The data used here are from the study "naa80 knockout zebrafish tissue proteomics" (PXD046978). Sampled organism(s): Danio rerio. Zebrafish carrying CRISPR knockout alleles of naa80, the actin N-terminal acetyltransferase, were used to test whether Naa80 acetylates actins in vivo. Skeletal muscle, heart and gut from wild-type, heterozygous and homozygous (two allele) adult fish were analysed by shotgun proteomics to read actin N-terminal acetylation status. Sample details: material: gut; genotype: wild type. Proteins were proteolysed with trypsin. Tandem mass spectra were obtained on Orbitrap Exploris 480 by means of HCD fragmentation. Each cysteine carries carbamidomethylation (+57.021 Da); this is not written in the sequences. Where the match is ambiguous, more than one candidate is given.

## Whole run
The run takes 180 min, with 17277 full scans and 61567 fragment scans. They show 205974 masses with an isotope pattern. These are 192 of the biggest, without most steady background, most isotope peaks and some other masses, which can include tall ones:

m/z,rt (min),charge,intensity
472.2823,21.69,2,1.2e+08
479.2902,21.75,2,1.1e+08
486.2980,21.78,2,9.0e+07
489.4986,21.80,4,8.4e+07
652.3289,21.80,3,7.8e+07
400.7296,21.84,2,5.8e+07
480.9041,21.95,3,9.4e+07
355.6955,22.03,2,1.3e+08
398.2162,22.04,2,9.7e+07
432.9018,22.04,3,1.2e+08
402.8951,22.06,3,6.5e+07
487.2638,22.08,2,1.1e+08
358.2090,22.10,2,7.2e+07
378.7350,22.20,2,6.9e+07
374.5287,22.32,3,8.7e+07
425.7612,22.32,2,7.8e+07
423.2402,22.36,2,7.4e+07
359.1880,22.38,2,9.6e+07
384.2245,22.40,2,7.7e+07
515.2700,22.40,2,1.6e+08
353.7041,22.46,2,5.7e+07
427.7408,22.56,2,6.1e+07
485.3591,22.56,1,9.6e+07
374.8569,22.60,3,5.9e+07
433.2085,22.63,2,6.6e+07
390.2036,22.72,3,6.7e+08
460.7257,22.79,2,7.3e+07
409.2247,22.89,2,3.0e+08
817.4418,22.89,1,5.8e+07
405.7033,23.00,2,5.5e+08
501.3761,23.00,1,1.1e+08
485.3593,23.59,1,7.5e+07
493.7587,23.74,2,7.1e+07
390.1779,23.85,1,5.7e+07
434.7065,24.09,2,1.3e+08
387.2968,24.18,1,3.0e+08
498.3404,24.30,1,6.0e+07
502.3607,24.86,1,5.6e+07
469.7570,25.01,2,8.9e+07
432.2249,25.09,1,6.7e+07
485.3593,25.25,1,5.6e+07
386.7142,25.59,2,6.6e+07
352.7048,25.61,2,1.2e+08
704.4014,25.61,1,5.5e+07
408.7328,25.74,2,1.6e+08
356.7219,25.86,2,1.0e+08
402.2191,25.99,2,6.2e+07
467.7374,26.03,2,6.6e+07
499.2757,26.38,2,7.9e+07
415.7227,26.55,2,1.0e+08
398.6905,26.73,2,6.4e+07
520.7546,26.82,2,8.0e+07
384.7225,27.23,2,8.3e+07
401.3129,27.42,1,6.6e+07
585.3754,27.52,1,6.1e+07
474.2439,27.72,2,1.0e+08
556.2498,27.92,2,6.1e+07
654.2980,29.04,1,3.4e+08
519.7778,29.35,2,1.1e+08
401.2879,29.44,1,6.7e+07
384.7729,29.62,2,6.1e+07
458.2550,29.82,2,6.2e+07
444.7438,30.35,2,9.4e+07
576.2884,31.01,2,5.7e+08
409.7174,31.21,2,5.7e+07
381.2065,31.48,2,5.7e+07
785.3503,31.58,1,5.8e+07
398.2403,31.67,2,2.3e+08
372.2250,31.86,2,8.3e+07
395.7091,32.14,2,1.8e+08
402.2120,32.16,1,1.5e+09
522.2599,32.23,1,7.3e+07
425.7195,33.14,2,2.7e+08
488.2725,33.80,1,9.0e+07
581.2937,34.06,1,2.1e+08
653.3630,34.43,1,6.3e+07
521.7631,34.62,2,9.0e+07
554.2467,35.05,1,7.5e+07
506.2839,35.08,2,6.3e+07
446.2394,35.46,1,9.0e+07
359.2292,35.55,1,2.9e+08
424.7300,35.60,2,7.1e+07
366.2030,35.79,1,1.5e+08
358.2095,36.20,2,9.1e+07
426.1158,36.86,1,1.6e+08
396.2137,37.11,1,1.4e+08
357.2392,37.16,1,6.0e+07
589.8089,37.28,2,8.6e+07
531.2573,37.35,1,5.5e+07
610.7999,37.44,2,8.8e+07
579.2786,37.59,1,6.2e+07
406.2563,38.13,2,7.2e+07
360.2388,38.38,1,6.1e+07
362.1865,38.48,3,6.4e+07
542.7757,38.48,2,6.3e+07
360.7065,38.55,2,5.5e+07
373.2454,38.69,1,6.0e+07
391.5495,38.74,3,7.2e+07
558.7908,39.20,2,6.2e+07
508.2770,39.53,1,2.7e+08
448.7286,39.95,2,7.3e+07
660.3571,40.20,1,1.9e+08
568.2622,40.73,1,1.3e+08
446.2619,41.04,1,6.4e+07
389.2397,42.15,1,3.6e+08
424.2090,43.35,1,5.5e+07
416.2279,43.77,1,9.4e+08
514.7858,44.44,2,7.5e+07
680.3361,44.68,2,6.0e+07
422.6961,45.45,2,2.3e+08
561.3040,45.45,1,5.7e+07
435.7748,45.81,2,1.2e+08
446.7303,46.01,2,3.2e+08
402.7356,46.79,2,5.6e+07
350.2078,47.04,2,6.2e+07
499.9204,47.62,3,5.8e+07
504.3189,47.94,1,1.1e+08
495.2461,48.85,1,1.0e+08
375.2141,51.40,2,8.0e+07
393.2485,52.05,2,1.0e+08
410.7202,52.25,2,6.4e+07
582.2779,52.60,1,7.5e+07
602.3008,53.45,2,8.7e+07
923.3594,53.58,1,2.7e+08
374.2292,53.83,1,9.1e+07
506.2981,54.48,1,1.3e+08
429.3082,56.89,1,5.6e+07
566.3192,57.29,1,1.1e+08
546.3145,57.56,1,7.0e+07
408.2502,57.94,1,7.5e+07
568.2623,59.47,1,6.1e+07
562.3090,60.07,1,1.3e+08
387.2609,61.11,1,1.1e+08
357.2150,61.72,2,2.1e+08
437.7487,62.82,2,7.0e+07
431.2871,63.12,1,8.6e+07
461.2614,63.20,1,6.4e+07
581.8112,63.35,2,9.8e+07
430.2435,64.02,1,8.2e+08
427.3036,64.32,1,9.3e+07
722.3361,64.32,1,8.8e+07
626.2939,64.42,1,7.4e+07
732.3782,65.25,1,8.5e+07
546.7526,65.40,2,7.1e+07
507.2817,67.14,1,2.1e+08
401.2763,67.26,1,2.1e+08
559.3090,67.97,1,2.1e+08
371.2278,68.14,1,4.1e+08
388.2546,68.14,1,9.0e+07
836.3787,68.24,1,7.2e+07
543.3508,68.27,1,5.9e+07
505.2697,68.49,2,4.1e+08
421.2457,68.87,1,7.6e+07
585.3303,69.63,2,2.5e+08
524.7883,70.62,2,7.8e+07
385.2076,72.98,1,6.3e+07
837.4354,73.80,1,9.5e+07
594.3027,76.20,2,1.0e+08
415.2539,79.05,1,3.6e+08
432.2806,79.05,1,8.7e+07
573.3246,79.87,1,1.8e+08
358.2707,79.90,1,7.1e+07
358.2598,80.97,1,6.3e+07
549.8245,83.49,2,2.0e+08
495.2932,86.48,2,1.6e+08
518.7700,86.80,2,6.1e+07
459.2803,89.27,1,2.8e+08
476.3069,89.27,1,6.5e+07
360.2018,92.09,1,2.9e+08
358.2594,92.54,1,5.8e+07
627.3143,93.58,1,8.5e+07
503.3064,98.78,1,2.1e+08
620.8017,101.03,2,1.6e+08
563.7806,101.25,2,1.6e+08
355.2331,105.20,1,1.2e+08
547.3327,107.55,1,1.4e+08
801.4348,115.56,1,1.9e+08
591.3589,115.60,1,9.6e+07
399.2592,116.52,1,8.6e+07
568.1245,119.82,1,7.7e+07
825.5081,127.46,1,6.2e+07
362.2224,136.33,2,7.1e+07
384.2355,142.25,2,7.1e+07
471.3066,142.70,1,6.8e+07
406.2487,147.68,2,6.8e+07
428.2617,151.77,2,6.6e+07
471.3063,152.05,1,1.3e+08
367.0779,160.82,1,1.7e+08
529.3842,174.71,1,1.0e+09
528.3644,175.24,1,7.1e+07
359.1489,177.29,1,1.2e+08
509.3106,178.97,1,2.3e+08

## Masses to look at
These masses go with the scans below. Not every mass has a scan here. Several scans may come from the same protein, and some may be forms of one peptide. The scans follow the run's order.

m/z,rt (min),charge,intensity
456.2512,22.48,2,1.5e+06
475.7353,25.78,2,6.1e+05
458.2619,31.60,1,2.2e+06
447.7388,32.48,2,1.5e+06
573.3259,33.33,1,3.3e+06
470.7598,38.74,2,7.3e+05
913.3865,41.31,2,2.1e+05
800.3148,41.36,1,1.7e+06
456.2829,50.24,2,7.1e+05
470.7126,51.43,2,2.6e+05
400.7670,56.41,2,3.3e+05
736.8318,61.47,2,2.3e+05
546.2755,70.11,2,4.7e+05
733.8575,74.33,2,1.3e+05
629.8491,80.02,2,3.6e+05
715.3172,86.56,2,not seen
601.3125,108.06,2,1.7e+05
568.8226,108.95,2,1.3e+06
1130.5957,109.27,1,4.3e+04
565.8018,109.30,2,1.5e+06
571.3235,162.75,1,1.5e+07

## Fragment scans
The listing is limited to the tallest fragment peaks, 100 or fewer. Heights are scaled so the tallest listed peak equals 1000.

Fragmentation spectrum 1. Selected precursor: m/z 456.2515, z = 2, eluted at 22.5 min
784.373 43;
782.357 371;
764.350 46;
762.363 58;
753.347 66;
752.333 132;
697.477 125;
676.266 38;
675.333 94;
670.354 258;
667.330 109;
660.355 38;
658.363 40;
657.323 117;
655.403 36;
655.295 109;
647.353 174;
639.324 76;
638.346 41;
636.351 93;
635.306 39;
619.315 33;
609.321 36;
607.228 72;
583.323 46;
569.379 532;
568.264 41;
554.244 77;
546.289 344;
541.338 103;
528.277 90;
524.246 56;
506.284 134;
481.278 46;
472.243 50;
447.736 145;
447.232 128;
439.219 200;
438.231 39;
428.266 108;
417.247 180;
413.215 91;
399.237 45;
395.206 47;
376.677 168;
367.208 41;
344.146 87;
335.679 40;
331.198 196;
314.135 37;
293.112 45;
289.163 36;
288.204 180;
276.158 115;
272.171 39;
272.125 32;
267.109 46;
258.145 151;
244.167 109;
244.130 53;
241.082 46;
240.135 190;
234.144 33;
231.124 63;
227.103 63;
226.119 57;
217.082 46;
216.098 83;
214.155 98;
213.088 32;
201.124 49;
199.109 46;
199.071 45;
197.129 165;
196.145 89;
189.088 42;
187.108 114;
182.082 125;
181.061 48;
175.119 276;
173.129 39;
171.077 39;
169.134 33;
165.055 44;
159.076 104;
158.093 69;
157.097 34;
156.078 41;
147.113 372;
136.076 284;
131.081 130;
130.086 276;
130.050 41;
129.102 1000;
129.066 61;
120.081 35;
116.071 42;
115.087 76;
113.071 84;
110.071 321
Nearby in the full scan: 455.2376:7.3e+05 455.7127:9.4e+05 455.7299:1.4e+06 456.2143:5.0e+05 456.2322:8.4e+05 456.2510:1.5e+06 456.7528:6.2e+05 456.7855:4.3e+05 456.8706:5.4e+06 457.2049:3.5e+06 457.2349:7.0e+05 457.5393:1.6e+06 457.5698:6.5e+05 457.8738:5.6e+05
What each peak is:
mz,ion
110.071,immonium H
129.102,y1-H2O
130.086,y1-NH3
147.113,y1
214.155,a2
258.145,y2-H2O
276.158,y2
335.679,y6²⁺
395.206,y3-H2O
413.215,y3
447.736,parent-NH3²⁺
481.278,b5-H2O
583.323,y5
619.315,b6-NH3
636.351,b6
670.354,y6
Sequence: QISGIHEK, 98%
Protein: Retinol dehydrogenase 1 (rdh1, A0A286Y8B5)

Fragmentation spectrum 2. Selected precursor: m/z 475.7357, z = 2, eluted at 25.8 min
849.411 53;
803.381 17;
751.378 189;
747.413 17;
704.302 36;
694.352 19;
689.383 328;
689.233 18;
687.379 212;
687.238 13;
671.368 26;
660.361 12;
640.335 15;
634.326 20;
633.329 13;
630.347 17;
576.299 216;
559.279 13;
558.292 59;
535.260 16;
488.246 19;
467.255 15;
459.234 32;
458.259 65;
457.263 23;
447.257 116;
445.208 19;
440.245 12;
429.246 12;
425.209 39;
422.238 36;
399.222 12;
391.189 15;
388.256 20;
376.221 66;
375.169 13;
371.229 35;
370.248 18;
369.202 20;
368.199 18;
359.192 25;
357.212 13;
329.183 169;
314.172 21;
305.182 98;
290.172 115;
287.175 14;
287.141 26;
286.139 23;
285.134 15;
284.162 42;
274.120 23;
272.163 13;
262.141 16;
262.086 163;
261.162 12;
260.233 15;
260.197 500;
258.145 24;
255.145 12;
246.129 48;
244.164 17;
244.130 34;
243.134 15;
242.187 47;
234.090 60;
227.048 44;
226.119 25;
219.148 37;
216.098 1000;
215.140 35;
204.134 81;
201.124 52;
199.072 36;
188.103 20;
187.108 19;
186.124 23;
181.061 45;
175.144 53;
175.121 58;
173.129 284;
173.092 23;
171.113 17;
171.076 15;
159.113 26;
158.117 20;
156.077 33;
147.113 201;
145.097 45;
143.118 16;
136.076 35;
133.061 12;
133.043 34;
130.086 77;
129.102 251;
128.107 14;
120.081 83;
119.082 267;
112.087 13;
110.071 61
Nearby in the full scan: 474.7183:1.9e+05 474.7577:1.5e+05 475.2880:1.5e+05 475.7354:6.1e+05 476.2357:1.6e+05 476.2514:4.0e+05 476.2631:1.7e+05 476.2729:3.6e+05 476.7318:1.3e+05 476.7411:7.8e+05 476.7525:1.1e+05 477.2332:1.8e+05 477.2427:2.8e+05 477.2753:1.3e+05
What each peak is:
mz,ion
129.102,y1-H2O
130.086,y1-NH3
133.043,immonium C(cam)
147.113,y1
186.124,y2-H2O
187.108,y2-NH3
204.134,y2
226.119,internal AAT-H2O
234.090,a2
244.130,internal AAT
262.086,b2
287.175,y3-H2O
305.182,y3
314.172,internal LEA
359.192,y4-NH3
375.169,b3
376.221,y4
425.209,y8²⁺
429.246,y5-H2O
447.257,y5
558.292,y6-H2O
576.299,y6
671.368,y7-H2O
689.383,y7
849.411,y8
Sequence: TCLEAATGK, 99%
Protein: Aminopeptidase B (rnpep, Q6DGD8)

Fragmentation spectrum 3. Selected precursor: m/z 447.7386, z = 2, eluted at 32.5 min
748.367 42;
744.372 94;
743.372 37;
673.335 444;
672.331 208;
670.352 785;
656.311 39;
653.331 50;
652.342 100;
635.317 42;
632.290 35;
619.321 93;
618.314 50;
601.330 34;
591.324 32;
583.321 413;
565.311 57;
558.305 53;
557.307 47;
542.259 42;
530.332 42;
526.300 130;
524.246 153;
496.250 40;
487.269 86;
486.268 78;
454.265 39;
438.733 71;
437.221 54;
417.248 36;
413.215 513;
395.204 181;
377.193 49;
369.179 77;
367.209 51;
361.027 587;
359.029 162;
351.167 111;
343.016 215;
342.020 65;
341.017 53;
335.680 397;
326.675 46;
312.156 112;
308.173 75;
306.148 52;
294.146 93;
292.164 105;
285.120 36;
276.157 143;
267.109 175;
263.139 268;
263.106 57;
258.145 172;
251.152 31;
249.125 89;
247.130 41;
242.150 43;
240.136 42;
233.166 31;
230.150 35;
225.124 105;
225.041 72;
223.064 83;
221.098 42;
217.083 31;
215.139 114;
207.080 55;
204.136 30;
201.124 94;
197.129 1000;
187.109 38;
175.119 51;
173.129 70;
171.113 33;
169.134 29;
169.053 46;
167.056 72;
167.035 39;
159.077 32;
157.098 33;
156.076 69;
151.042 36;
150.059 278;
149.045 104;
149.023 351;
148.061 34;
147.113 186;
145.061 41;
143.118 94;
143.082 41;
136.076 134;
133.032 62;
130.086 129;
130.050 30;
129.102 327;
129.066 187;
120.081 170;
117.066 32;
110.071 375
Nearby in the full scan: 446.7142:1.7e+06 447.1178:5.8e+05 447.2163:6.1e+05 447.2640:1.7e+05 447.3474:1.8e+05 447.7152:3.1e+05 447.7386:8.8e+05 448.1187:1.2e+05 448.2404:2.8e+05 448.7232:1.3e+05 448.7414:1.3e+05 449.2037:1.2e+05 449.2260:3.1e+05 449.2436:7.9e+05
Relative to scan 1, this peptide measures about 17.03 Da lighter. Recurring here: scan 1's y1, y2, y3, y5, y6 and y6²⁺. Shifted by that mass: scan 1's b6 to 619.321.
What each peak is:
mz,ion
110.071,immonium H
117.066,internal SG-CO
129.102,y1-H2O
130.086,y1-NH3
143.118,internal GI-CO
145.061,internal SG
147.113,y1
171.113,internal GI
173.129,internal IS-CO
197.129,a2
201.124,internal IS
225.124,b2
251.152,internal IH
258.145,y2-H2O
267.109,internal HE
276.157,y2
292.164,y5²⁺
294.146,b3-H2O
308.173,internal GIH
312.156,b3
326.675,y6-H2O²⁺
335.680,y6²⁺
351.167,b4-H2O
369.179,b4
395.204,y3-H2O
413.215,y3
438.733,parent-H2O²⁺
526.300,y4
565.311,y5-H2O
583.321,y5
591.324,a6
619.321,b6
652.342,y6-H2O
653.331,y6-NH3
670.352,y6
748.367,b7
Sequence: (pyro)-QISGIHEK, 99%
Protein: Retinol dehydrogenase 1 (rdh1, A0A286Y8B5)

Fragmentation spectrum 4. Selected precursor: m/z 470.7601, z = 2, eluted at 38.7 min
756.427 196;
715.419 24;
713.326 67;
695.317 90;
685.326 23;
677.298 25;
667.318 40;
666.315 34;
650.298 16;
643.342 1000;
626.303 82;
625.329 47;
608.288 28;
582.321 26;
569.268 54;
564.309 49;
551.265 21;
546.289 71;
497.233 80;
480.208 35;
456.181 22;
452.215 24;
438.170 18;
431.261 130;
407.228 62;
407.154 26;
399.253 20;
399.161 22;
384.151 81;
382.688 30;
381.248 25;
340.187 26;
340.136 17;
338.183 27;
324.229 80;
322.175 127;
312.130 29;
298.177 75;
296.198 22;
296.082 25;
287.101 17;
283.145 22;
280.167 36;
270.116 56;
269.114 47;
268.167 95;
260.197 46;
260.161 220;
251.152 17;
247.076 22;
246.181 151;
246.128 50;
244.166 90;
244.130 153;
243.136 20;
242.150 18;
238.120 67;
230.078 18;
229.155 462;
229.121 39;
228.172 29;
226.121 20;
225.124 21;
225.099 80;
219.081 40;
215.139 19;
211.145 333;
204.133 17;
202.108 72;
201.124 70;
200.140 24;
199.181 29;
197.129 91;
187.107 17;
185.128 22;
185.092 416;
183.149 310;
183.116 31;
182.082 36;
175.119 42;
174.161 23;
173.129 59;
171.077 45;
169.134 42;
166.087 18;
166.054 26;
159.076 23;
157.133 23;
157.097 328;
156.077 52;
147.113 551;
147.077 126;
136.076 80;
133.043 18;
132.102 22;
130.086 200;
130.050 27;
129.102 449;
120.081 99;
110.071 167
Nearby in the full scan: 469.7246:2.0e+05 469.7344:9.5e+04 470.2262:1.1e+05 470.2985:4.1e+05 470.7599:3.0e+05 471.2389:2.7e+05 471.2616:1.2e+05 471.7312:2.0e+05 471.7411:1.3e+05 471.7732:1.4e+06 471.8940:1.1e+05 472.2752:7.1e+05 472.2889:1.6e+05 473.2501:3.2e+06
What each peak is:
mz,ion
129.102,y1-H2O
130.086,y1-NH3
147.113,y1
157.097,a2
185.092,b2
260.197,y2
280.167,b3-H2O
287.101,internal DGN
298.177,b3
322.175,y6²⁺
384.151,internal PDGN
431.261,y4
497.233,internal PDGNL
546.289,y5
625.329,y6-H2O
643.342,y6
756.427,y7
Sequence: SPLPDGNLK, 99%
Protein: Aminopeptidase B (rnpep, Q6DGD8)

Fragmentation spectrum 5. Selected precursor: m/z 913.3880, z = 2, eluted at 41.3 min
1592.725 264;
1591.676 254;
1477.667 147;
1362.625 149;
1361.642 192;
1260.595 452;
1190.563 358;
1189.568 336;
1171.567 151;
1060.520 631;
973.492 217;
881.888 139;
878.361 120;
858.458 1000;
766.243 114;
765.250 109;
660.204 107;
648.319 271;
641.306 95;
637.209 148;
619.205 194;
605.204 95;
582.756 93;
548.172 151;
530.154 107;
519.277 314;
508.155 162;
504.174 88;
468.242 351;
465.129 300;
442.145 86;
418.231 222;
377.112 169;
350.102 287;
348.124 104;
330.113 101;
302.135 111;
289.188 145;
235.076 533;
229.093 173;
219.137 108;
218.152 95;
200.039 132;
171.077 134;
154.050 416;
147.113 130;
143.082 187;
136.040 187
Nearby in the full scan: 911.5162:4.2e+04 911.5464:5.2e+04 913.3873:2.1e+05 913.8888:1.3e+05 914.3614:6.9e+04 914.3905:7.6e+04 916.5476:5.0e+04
What each peak is:
mz,ion
143.082,internal AA
147.113,y1
171.077,b2-CH4SO
218.152,y2
235.076,b2
289.188,y3
302.135,internal TAE
350.102,b3
418.231,y4
465.129,b4
519.277,y5
548.172,b5-H2O
619.205,b6-H2O
637.209,b6
648.319,y6
858.458,y8
973.492,y9
1060.520,y10
1171.567,y11-H2O
1189.568,y11
1190.563,y11 13C
1260.595,y12
1361.642,y13
1591.676,y15
Sequence: SM(ox)DDTAESDPIETEAAK, 99%
Protein: Succinate--CoA ligase [GDP-forming] subunit beta, mitochondrial (suclg2, F1R7X5)

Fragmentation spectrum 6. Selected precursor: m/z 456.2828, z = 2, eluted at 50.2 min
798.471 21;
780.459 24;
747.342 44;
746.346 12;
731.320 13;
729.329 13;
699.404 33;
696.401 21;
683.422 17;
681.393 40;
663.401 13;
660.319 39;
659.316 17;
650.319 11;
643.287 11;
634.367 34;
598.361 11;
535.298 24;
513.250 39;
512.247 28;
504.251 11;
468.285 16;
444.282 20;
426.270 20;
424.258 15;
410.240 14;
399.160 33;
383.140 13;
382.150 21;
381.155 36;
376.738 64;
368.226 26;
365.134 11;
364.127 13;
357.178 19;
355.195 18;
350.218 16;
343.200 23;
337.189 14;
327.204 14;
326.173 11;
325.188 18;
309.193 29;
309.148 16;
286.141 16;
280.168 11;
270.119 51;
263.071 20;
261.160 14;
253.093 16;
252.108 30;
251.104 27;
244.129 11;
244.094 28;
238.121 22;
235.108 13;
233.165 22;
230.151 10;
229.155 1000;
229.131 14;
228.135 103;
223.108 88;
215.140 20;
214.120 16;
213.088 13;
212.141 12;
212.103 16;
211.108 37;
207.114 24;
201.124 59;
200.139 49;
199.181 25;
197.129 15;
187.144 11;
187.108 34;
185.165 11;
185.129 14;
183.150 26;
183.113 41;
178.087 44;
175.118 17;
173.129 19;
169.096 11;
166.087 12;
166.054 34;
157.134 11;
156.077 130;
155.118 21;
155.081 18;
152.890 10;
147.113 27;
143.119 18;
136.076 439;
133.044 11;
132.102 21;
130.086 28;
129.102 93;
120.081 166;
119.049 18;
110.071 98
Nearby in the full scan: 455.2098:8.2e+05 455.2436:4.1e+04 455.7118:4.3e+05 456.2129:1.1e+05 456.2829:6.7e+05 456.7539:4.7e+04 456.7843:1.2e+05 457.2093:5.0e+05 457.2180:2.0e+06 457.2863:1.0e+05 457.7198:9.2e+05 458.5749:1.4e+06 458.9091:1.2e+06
What each peak is: none made
Sequence: unidentified

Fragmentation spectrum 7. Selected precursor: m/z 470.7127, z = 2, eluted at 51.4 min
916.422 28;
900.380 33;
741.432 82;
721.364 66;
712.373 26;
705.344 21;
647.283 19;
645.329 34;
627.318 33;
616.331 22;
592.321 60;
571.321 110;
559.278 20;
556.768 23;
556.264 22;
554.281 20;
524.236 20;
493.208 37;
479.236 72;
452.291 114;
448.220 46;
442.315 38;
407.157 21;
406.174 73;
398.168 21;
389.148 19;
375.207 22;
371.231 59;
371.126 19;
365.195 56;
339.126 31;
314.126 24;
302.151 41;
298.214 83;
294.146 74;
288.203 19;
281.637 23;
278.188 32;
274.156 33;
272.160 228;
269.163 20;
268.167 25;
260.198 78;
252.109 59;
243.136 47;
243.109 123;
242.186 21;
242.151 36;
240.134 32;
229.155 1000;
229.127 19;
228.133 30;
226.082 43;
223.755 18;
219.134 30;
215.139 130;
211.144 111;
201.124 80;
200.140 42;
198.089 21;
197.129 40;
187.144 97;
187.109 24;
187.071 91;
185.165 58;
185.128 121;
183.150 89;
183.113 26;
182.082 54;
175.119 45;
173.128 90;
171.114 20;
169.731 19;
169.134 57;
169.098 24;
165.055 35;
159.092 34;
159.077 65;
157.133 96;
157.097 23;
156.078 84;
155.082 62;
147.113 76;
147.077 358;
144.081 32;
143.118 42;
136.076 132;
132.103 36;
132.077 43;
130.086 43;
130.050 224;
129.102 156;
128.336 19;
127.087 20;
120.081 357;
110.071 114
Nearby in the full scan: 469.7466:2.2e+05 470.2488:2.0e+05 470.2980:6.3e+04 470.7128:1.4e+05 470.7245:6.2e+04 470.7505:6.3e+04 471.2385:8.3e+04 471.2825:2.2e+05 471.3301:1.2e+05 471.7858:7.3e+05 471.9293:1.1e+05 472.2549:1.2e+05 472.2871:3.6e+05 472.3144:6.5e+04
What each peak is:
mz,ion
120.081,immonium F
130.050,y1-NH3
136.076,immonium Y
147.077,y1
226.082,b2-NH3
243.109,b2
294.146,y2
302.151,internal PGF
389.148,b3-NH3
406.174,b3
448.220,y4
493.208,b4
647.283,b6
Sequence: NQYSPGFQ, 95%
Protein: Aminopeptidase B (rnpep, Q6DGD8)

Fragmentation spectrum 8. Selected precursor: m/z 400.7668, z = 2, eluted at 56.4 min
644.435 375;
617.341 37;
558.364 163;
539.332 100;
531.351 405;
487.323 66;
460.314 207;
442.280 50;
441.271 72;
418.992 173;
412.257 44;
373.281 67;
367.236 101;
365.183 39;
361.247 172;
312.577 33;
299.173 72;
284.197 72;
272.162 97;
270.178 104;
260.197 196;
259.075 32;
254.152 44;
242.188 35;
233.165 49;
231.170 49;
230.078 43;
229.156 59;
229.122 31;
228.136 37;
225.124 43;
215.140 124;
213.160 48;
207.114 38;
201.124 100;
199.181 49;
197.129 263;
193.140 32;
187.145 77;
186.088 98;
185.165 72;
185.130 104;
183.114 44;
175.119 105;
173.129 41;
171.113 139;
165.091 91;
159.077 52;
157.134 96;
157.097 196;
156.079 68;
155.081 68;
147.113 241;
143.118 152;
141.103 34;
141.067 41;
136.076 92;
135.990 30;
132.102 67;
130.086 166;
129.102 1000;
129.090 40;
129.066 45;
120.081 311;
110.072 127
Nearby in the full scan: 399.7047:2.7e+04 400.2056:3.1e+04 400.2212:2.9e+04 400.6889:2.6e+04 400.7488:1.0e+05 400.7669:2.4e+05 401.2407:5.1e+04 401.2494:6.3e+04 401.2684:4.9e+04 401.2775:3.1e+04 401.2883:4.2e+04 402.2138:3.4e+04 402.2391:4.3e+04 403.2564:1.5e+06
What each peak is:
mz,ion
129.102,a2
130.086,y1-NH3
143.118,internal AV-CO
147.113,y1
157.097,b2
157.134,internal IA-CO
171.113,internal AV
173.129,internal VT-CO
183.114,internal VT-H2O
185.130,internal IA
185.165,internal VI-CO
187.145,internal TL-CO
197.129,internal TL-H2O
201.124,internal VT
213.160,internal VI
215.140,internal TL
242.188,a3
254.152,internal AVT-H2O
260.197,y2
270.178,b3
272.162,internal AVT
284.197,internal VIA
361.247,y3
460.314,y4
531.351,y5
644.435,y6
Sequence: GVIAVTLK, 99%
Protein: Retinol dehydrogenase 1 (rdh1, A0A286Y8B5)

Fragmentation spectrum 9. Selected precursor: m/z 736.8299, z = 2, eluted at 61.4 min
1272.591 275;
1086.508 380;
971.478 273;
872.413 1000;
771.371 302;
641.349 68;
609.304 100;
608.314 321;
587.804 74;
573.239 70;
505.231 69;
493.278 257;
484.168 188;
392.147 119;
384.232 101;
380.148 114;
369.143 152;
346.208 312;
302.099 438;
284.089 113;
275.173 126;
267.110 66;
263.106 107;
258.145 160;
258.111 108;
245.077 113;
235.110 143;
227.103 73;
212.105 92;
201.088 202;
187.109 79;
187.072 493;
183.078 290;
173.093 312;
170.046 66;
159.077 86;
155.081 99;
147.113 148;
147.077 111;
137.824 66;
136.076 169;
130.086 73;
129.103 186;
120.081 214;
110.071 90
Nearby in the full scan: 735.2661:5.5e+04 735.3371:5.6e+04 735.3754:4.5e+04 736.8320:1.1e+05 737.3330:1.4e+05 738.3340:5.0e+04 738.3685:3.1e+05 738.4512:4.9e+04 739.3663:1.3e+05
What each peak is:
mz,ion
120.081,immonium F
129.103,y1-H2O
130.086,y1-NH3
136.076,immonium Y
147.113,y1
159.077,internal GE-CO
173.093,a2
183.078,b2-H2O
187.072,internal GE
201.088,b2
245.077,internal ED
258.111,b3
258.145,y2-NH3
275.173,y2
284.089,internal GED-H2O
302.099,internal GED
346.208,y3
369.143,b4-H2O
380.148,internal TYD
484.168,b5-H2O
493.278,y4
608.314,y5
771.371,y6
872.413,y7
971.478,y8
1086.508,y9
1272.591,y11
Sequence: EAGEDVTYDFAQK, 99%
Protein: Aminoacylase-1 isoform X1 (acy1, A0AC58IDX9)

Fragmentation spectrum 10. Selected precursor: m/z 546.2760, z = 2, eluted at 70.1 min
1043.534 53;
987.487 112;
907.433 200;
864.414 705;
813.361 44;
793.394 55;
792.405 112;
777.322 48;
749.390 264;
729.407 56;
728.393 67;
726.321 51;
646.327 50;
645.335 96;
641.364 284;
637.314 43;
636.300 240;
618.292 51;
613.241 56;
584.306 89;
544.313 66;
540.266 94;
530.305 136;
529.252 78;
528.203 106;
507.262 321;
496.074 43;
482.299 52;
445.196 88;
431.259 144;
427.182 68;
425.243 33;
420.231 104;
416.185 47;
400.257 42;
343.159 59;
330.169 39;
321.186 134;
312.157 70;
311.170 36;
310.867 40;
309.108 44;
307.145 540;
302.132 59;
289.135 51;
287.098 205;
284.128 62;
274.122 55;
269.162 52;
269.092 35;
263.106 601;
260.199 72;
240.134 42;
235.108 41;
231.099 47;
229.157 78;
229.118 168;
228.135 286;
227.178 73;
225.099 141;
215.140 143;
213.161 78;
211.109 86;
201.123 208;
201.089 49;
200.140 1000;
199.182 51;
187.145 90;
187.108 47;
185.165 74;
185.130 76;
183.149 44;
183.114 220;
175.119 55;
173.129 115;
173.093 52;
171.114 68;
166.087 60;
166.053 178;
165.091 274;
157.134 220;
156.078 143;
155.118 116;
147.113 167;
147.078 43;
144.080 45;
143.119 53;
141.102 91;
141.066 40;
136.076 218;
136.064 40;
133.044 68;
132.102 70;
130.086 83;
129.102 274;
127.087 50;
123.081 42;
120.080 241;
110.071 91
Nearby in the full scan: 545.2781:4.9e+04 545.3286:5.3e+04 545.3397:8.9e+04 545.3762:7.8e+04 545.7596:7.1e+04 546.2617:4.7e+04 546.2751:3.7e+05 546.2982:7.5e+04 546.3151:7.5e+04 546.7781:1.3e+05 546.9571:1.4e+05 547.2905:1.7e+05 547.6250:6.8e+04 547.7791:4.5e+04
What each peak is:
mz,ion
129.102,y1-H2O
130.086,y1-NH3
133.044,immonium C(cam)
147.113,y1
200.140,a2
211.109,b2-NH3
228.135,b2
289.135,y2-H2O
307.145,y2
312.157,internal LES-H2O
330.169,internal LES
343.159,b3
420.231,y3
445.196,internal DLES
507.262,y4
618.292,y5-H2O
636.300,y5
749.390,y6
864.414,y7
Sequence: NLDLESICK, 99%
Protein: Aminopeptidase B (rnpep, Q6DGD8)

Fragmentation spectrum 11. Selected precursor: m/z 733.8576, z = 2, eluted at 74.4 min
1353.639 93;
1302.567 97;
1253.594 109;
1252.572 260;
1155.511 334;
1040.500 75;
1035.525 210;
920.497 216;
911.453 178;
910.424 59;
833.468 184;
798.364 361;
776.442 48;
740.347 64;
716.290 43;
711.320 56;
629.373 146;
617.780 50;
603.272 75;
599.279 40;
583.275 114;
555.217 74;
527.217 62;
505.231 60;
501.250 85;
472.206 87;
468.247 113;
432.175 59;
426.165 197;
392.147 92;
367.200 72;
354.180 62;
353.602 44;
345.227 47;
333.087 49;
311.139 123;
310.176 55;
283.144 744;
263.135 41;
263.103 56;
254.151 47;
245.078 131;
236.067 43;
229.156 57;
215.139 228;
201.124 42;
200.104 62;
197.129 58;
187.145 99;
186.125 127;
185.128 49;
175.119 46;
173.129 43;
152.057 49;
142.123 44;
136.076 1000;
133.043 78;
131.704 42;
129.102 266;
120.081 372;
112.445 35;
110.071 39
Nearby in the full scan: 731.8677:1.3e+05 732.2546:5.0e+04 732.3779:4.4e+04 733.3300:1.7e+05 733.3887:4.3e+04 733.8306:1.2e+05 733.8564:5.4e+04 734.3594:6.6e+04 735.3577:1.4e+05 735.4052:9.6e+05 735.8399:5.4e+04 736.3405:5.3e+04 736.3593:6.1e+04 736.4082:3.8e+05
What each peak is:
mz,ion
120.081,immonium F
133.043,immonium C(cam)
175.119,y1
187.145,a2
197.129,b2-H2O
215.139,b2
254.151,b3-H2O
333.087,internal GCD
345.227,y3
617.780,y12-H2O²⁺
629.373,y6
776.442,y7
833.468,y8
920.497,y9
1035.525,y10
1252.572,y12
1353.639,y13
Sequence: ITGCDSGFGNLVAR, 99%
Protein: Retinol dehydrogenase 1 (rdh1, A0A286Y8B5)

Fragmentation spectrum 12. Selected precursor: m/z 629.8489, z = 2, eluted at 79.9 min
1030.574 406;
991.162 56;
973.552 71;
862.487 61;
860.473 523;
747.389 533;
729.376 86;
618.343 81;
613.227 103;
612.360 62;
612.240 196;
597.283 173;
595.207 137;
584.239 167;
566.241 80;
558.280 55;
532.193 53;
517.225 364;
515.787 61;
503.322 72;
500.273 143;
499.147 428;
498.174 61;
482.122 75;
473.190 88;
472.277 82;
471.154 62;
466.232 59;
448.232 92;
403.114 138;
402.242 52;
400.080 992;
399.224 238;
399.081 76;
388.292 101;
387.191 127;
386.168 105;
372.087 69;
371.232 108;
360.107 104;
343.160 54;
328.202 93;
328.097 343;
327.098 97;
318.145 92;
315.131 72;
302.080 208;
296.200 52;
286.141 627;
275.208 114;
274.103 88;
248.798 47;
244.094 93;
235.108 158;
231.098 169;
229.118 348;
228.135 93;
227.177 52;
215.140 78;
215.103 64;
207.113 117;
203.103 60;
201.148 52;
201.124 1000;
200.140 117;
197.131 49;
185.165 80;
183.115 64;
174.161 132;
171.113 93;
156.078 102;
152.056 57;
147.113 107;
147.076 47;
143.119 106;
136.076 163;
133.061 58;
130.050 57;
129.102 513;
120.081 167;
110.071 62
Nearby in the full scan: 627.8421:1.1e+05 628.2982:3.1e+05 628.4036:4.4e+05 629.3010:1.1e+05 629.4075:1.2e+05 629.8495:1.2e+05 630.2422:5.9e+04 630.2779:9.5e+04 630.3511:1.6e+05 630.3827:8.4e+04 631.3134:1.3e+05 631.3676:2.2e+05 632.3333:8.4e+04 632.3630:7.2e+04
What each peak is:
mz,ion
129.102,y1-H2O
147.113,y1
201.124,a2
229.118,b2
275.208,y2
286.141,b3
360.107,internal EDD
371.232,a4
388.292,y3
399.224,b4
473.190,internal IEDD
503.322,y4
515.787,y9²⁺
618.343,y5
729.376,y6-H2O
747.389,y6
860.473,y7
973.552,y8
1030.574,y9
Sequence: DLGLIEDDLKK, 99%
Protein: Retinol dehydrogenase 1 (rdh1, A0A286Y8B5)

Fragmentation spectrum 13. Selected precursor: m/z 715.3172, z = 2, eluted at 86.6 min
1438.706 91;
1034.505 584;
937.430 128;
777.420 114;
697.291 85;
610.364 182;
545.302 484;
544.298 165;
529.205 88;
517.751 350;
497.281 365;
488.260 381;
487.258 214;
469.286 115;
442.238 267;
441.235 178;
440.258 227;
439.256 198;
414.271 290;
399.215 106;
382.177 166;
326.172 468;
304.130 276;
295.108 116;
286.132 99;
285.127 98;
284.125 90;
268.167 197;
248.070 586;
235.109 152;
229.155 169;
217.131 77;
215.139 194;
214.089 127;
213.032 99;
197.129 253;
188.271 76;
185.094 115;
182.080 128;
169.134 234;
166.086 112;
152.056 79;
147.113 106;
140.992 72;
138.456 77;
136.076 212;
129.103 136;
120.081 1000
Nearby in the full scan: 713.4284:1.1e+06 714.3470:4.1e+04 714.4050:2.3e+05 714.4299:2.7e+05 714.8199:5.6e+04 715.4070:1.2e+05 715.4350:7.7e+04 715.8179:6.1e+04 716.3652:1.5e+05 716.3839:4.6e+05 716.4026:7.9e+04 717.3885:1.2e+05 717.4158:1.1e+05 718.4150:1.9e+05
What each peak is:
mz,ion
120.081,immonium F
129.103,y1-H2O
147.113,y1
229.155,y2-NH3
248.070,b2
268.167,internal PAV
414.271,y4
517.751,y9²⁺
777.420,y7
937.430,y8
1034.505,y9
Sequence: SCFPCFDTPAVK isolated at M+1, 90%
Protein: Aminopeptidase B (rnpep, Q6DGD8)

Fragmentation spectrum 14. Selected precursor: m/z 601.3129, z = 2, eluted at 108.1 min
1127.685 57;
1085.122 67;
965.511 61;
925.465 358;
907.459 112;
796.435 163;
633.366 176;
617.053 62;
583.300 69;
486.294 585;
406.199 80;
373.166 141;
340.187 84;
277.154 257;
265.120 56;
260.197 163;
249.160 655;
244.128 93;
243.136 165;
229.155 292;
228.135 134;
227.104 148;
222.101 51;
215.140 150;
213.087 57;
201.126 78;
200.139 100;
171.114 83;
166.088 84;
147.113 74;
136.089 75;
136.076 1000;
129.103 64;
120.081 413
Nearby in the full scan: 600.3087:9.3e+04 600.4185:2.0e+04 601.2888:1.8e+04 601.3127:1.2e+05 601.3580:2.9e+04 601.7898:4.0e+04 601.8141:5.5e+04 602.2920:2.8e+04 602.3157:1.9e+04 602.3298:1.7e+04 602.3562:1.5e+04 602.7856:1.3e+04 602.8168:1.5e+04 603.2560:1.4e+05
What each peak is:
mz,ion
120.081,immonium F
129.103,y1-H2O
136.076,immonium Y
147.113,y1
215.140,internal LE-CO
227.104,internal PE
243.136,internal LE
249.160,a2
260.197,y2
277.154,b2
340.187,internal PEL
406.199,b3
486.294,y4
633.366,y5
796.435,y6
907.459,y7-H2O
925.465,y7
Sequence: YLEYFPELK, 99%
Protein: Aminopeptidase B (rnpep, Q6DGD8)

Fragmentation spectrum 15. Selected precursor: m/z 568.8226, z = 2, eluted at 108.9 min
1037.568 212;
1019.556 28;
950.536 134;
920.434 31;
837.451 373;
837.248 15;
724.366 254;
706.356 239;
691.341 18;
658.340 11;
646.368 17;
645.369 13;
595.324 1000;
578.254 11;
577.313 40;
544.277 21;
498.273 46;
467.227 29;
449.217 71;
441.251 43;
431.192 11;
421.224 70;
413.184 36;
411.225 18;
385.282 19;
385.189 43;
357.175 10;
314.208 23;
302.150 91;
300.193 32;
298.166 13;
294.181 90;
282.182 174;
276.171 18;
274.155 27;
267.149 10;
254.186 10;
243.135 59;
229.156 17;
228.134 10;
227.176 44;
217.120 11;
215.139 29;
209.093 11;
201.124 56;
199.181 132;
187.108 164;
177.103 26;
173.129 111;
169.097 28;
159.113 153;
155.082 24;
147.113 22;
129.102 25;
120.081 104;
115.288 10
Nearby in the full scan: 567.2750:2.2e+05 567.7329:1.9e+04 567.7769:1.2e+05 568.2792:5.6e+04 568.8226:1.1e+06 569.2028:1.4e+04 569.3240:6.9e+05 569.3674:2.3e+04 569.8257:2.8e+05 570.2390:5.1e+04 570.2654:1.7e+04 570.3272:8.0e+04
What each peak is:
mz,ion
120.081,immonium F
129.102,y1-H2O
147.113,y1
155.082,internal PG
159.113,a2
169.097,b2-H2O
173.129,internal SI-CO
187.108,b2
199.181,internal II-CO
201.124,internal SI
215.139,internal IE-CO
227.176,internal II
243.135,internal IE
276.171,y2-H2O
282.182,b3-H2O
294.181,y2
298.166,y5²⁺
300.193,b3
302.150,internal PGF
314.208,internal SII
431.192,internal EPGF
441.251,y3
449.217,internal PGFF
498.273,y4
595.324,y5
706.356,y6-H2O
724.366,y6
837.451,y7
950.536,y8
1019.556,y9-H2O
1037.568,y9
Sequence: VSIIEPGFFK, 99%
Protein: Retinol dehydrogenase 1 (rdh1, A0A286Y8B5)

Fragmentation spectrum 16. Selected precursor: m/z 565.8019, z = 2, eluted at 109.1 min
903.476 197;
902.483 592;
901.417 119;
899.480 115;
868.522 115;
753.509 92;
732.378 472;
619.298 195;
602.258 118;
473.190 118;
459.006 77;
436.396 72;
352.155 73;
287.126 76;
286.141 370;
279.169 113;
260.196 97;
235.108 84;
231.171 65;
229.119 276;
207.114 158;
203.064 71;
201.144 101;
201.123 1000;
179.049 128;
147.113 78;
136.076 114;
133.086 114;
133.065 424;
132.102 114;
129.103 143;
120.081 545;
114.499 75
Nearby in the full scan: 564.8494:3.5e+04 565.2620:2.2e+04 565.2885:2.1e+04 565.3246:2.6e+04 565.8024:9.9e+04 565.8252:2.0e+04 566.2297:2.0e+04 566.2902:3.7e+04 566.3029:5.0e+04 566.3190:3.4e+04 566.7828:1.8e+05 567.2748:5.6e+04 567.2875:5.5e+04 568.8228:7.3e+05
Relative to scan 12, this peptide measures about 128.09 Da lighter. Recurring here: scan 12's b2, b3 and y1. Shifted by that mass: that scan's y3 to 260.196 (y2 here), y6 to 619.298 (y5 here), y7 to 732.378 (y6 here), y9 to 902.483 (y8 here).
What each peak is:
mz,ion
129.103,y1-H2O
147.113,y1
201.123,a2
229.119,b2
260.196,y2
286.141,b3
473.190,internal IEDD
602.258,y5-NH3
619.298,y5
732.378,y6
902.483,y8
Sequence: DLGLIEDDLK, 99%
Protein: Retinol dehydrogenase 1 (rdh1, A0A286Y8B5)

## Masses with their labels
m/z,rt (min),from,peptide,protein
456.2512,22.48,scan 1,QISGIHEK,rdh1
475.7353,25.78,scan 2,TCLEAATGK,rnpep
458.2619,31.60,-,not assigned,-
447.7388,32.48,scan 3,(pyro)-QISGIHEK,rdh1
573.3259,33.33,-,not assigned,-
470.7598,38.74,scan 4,SPLPDGNLK,rnpep
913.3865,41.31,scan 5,SM(ox)DDTAESDPIETEAAK,suclg2
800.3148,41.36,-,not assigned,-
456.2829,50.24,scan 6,not assigned,-
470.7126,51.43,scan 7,NQYSPGFQ,rnpep
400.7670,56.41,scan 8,GVIAVTLK,rdh1
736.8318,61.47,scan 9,EAGEDVTYDFAQK,acy1
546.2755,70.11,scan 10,NLDLESICK,rnpep
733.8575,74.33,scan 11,ITGCDSGFGNLVAR,rdh1
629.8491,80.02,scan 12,DLGLIEDDLKK,rdh1
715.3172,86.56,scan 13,SCFPCFDTPAVK isolated at M+1,rnpep
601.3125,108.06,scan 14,YLEYFPELK,rnpep
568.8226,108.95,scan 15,VSIIEPGFFK,rdh1
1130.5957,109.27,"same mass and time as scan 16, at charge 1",DLGLIEDDLK,rdh1
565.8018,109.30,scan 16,DLGLIEDDLK,rdh1
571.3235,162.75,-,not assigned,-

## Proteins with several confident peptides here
- Scans 1, 3, 8, 11, 12, 15 and 16: 6 peptides of Retinol dehydrogenase 1 (rdh1, A0A286Y8B5). These scans cover residues 33-40, 44-57, 150-157, 211-220 and 225-235 of its 327 residues.
- Scans 2, 4, 7, 10, 13 and 14: 6 peptides of Aminopeptidase B (rnpep, Q6DGD8). These scans cover residues 156-167, 348-356, 439-447, 496-504, 526-534 and 562-569 of its 626 residues.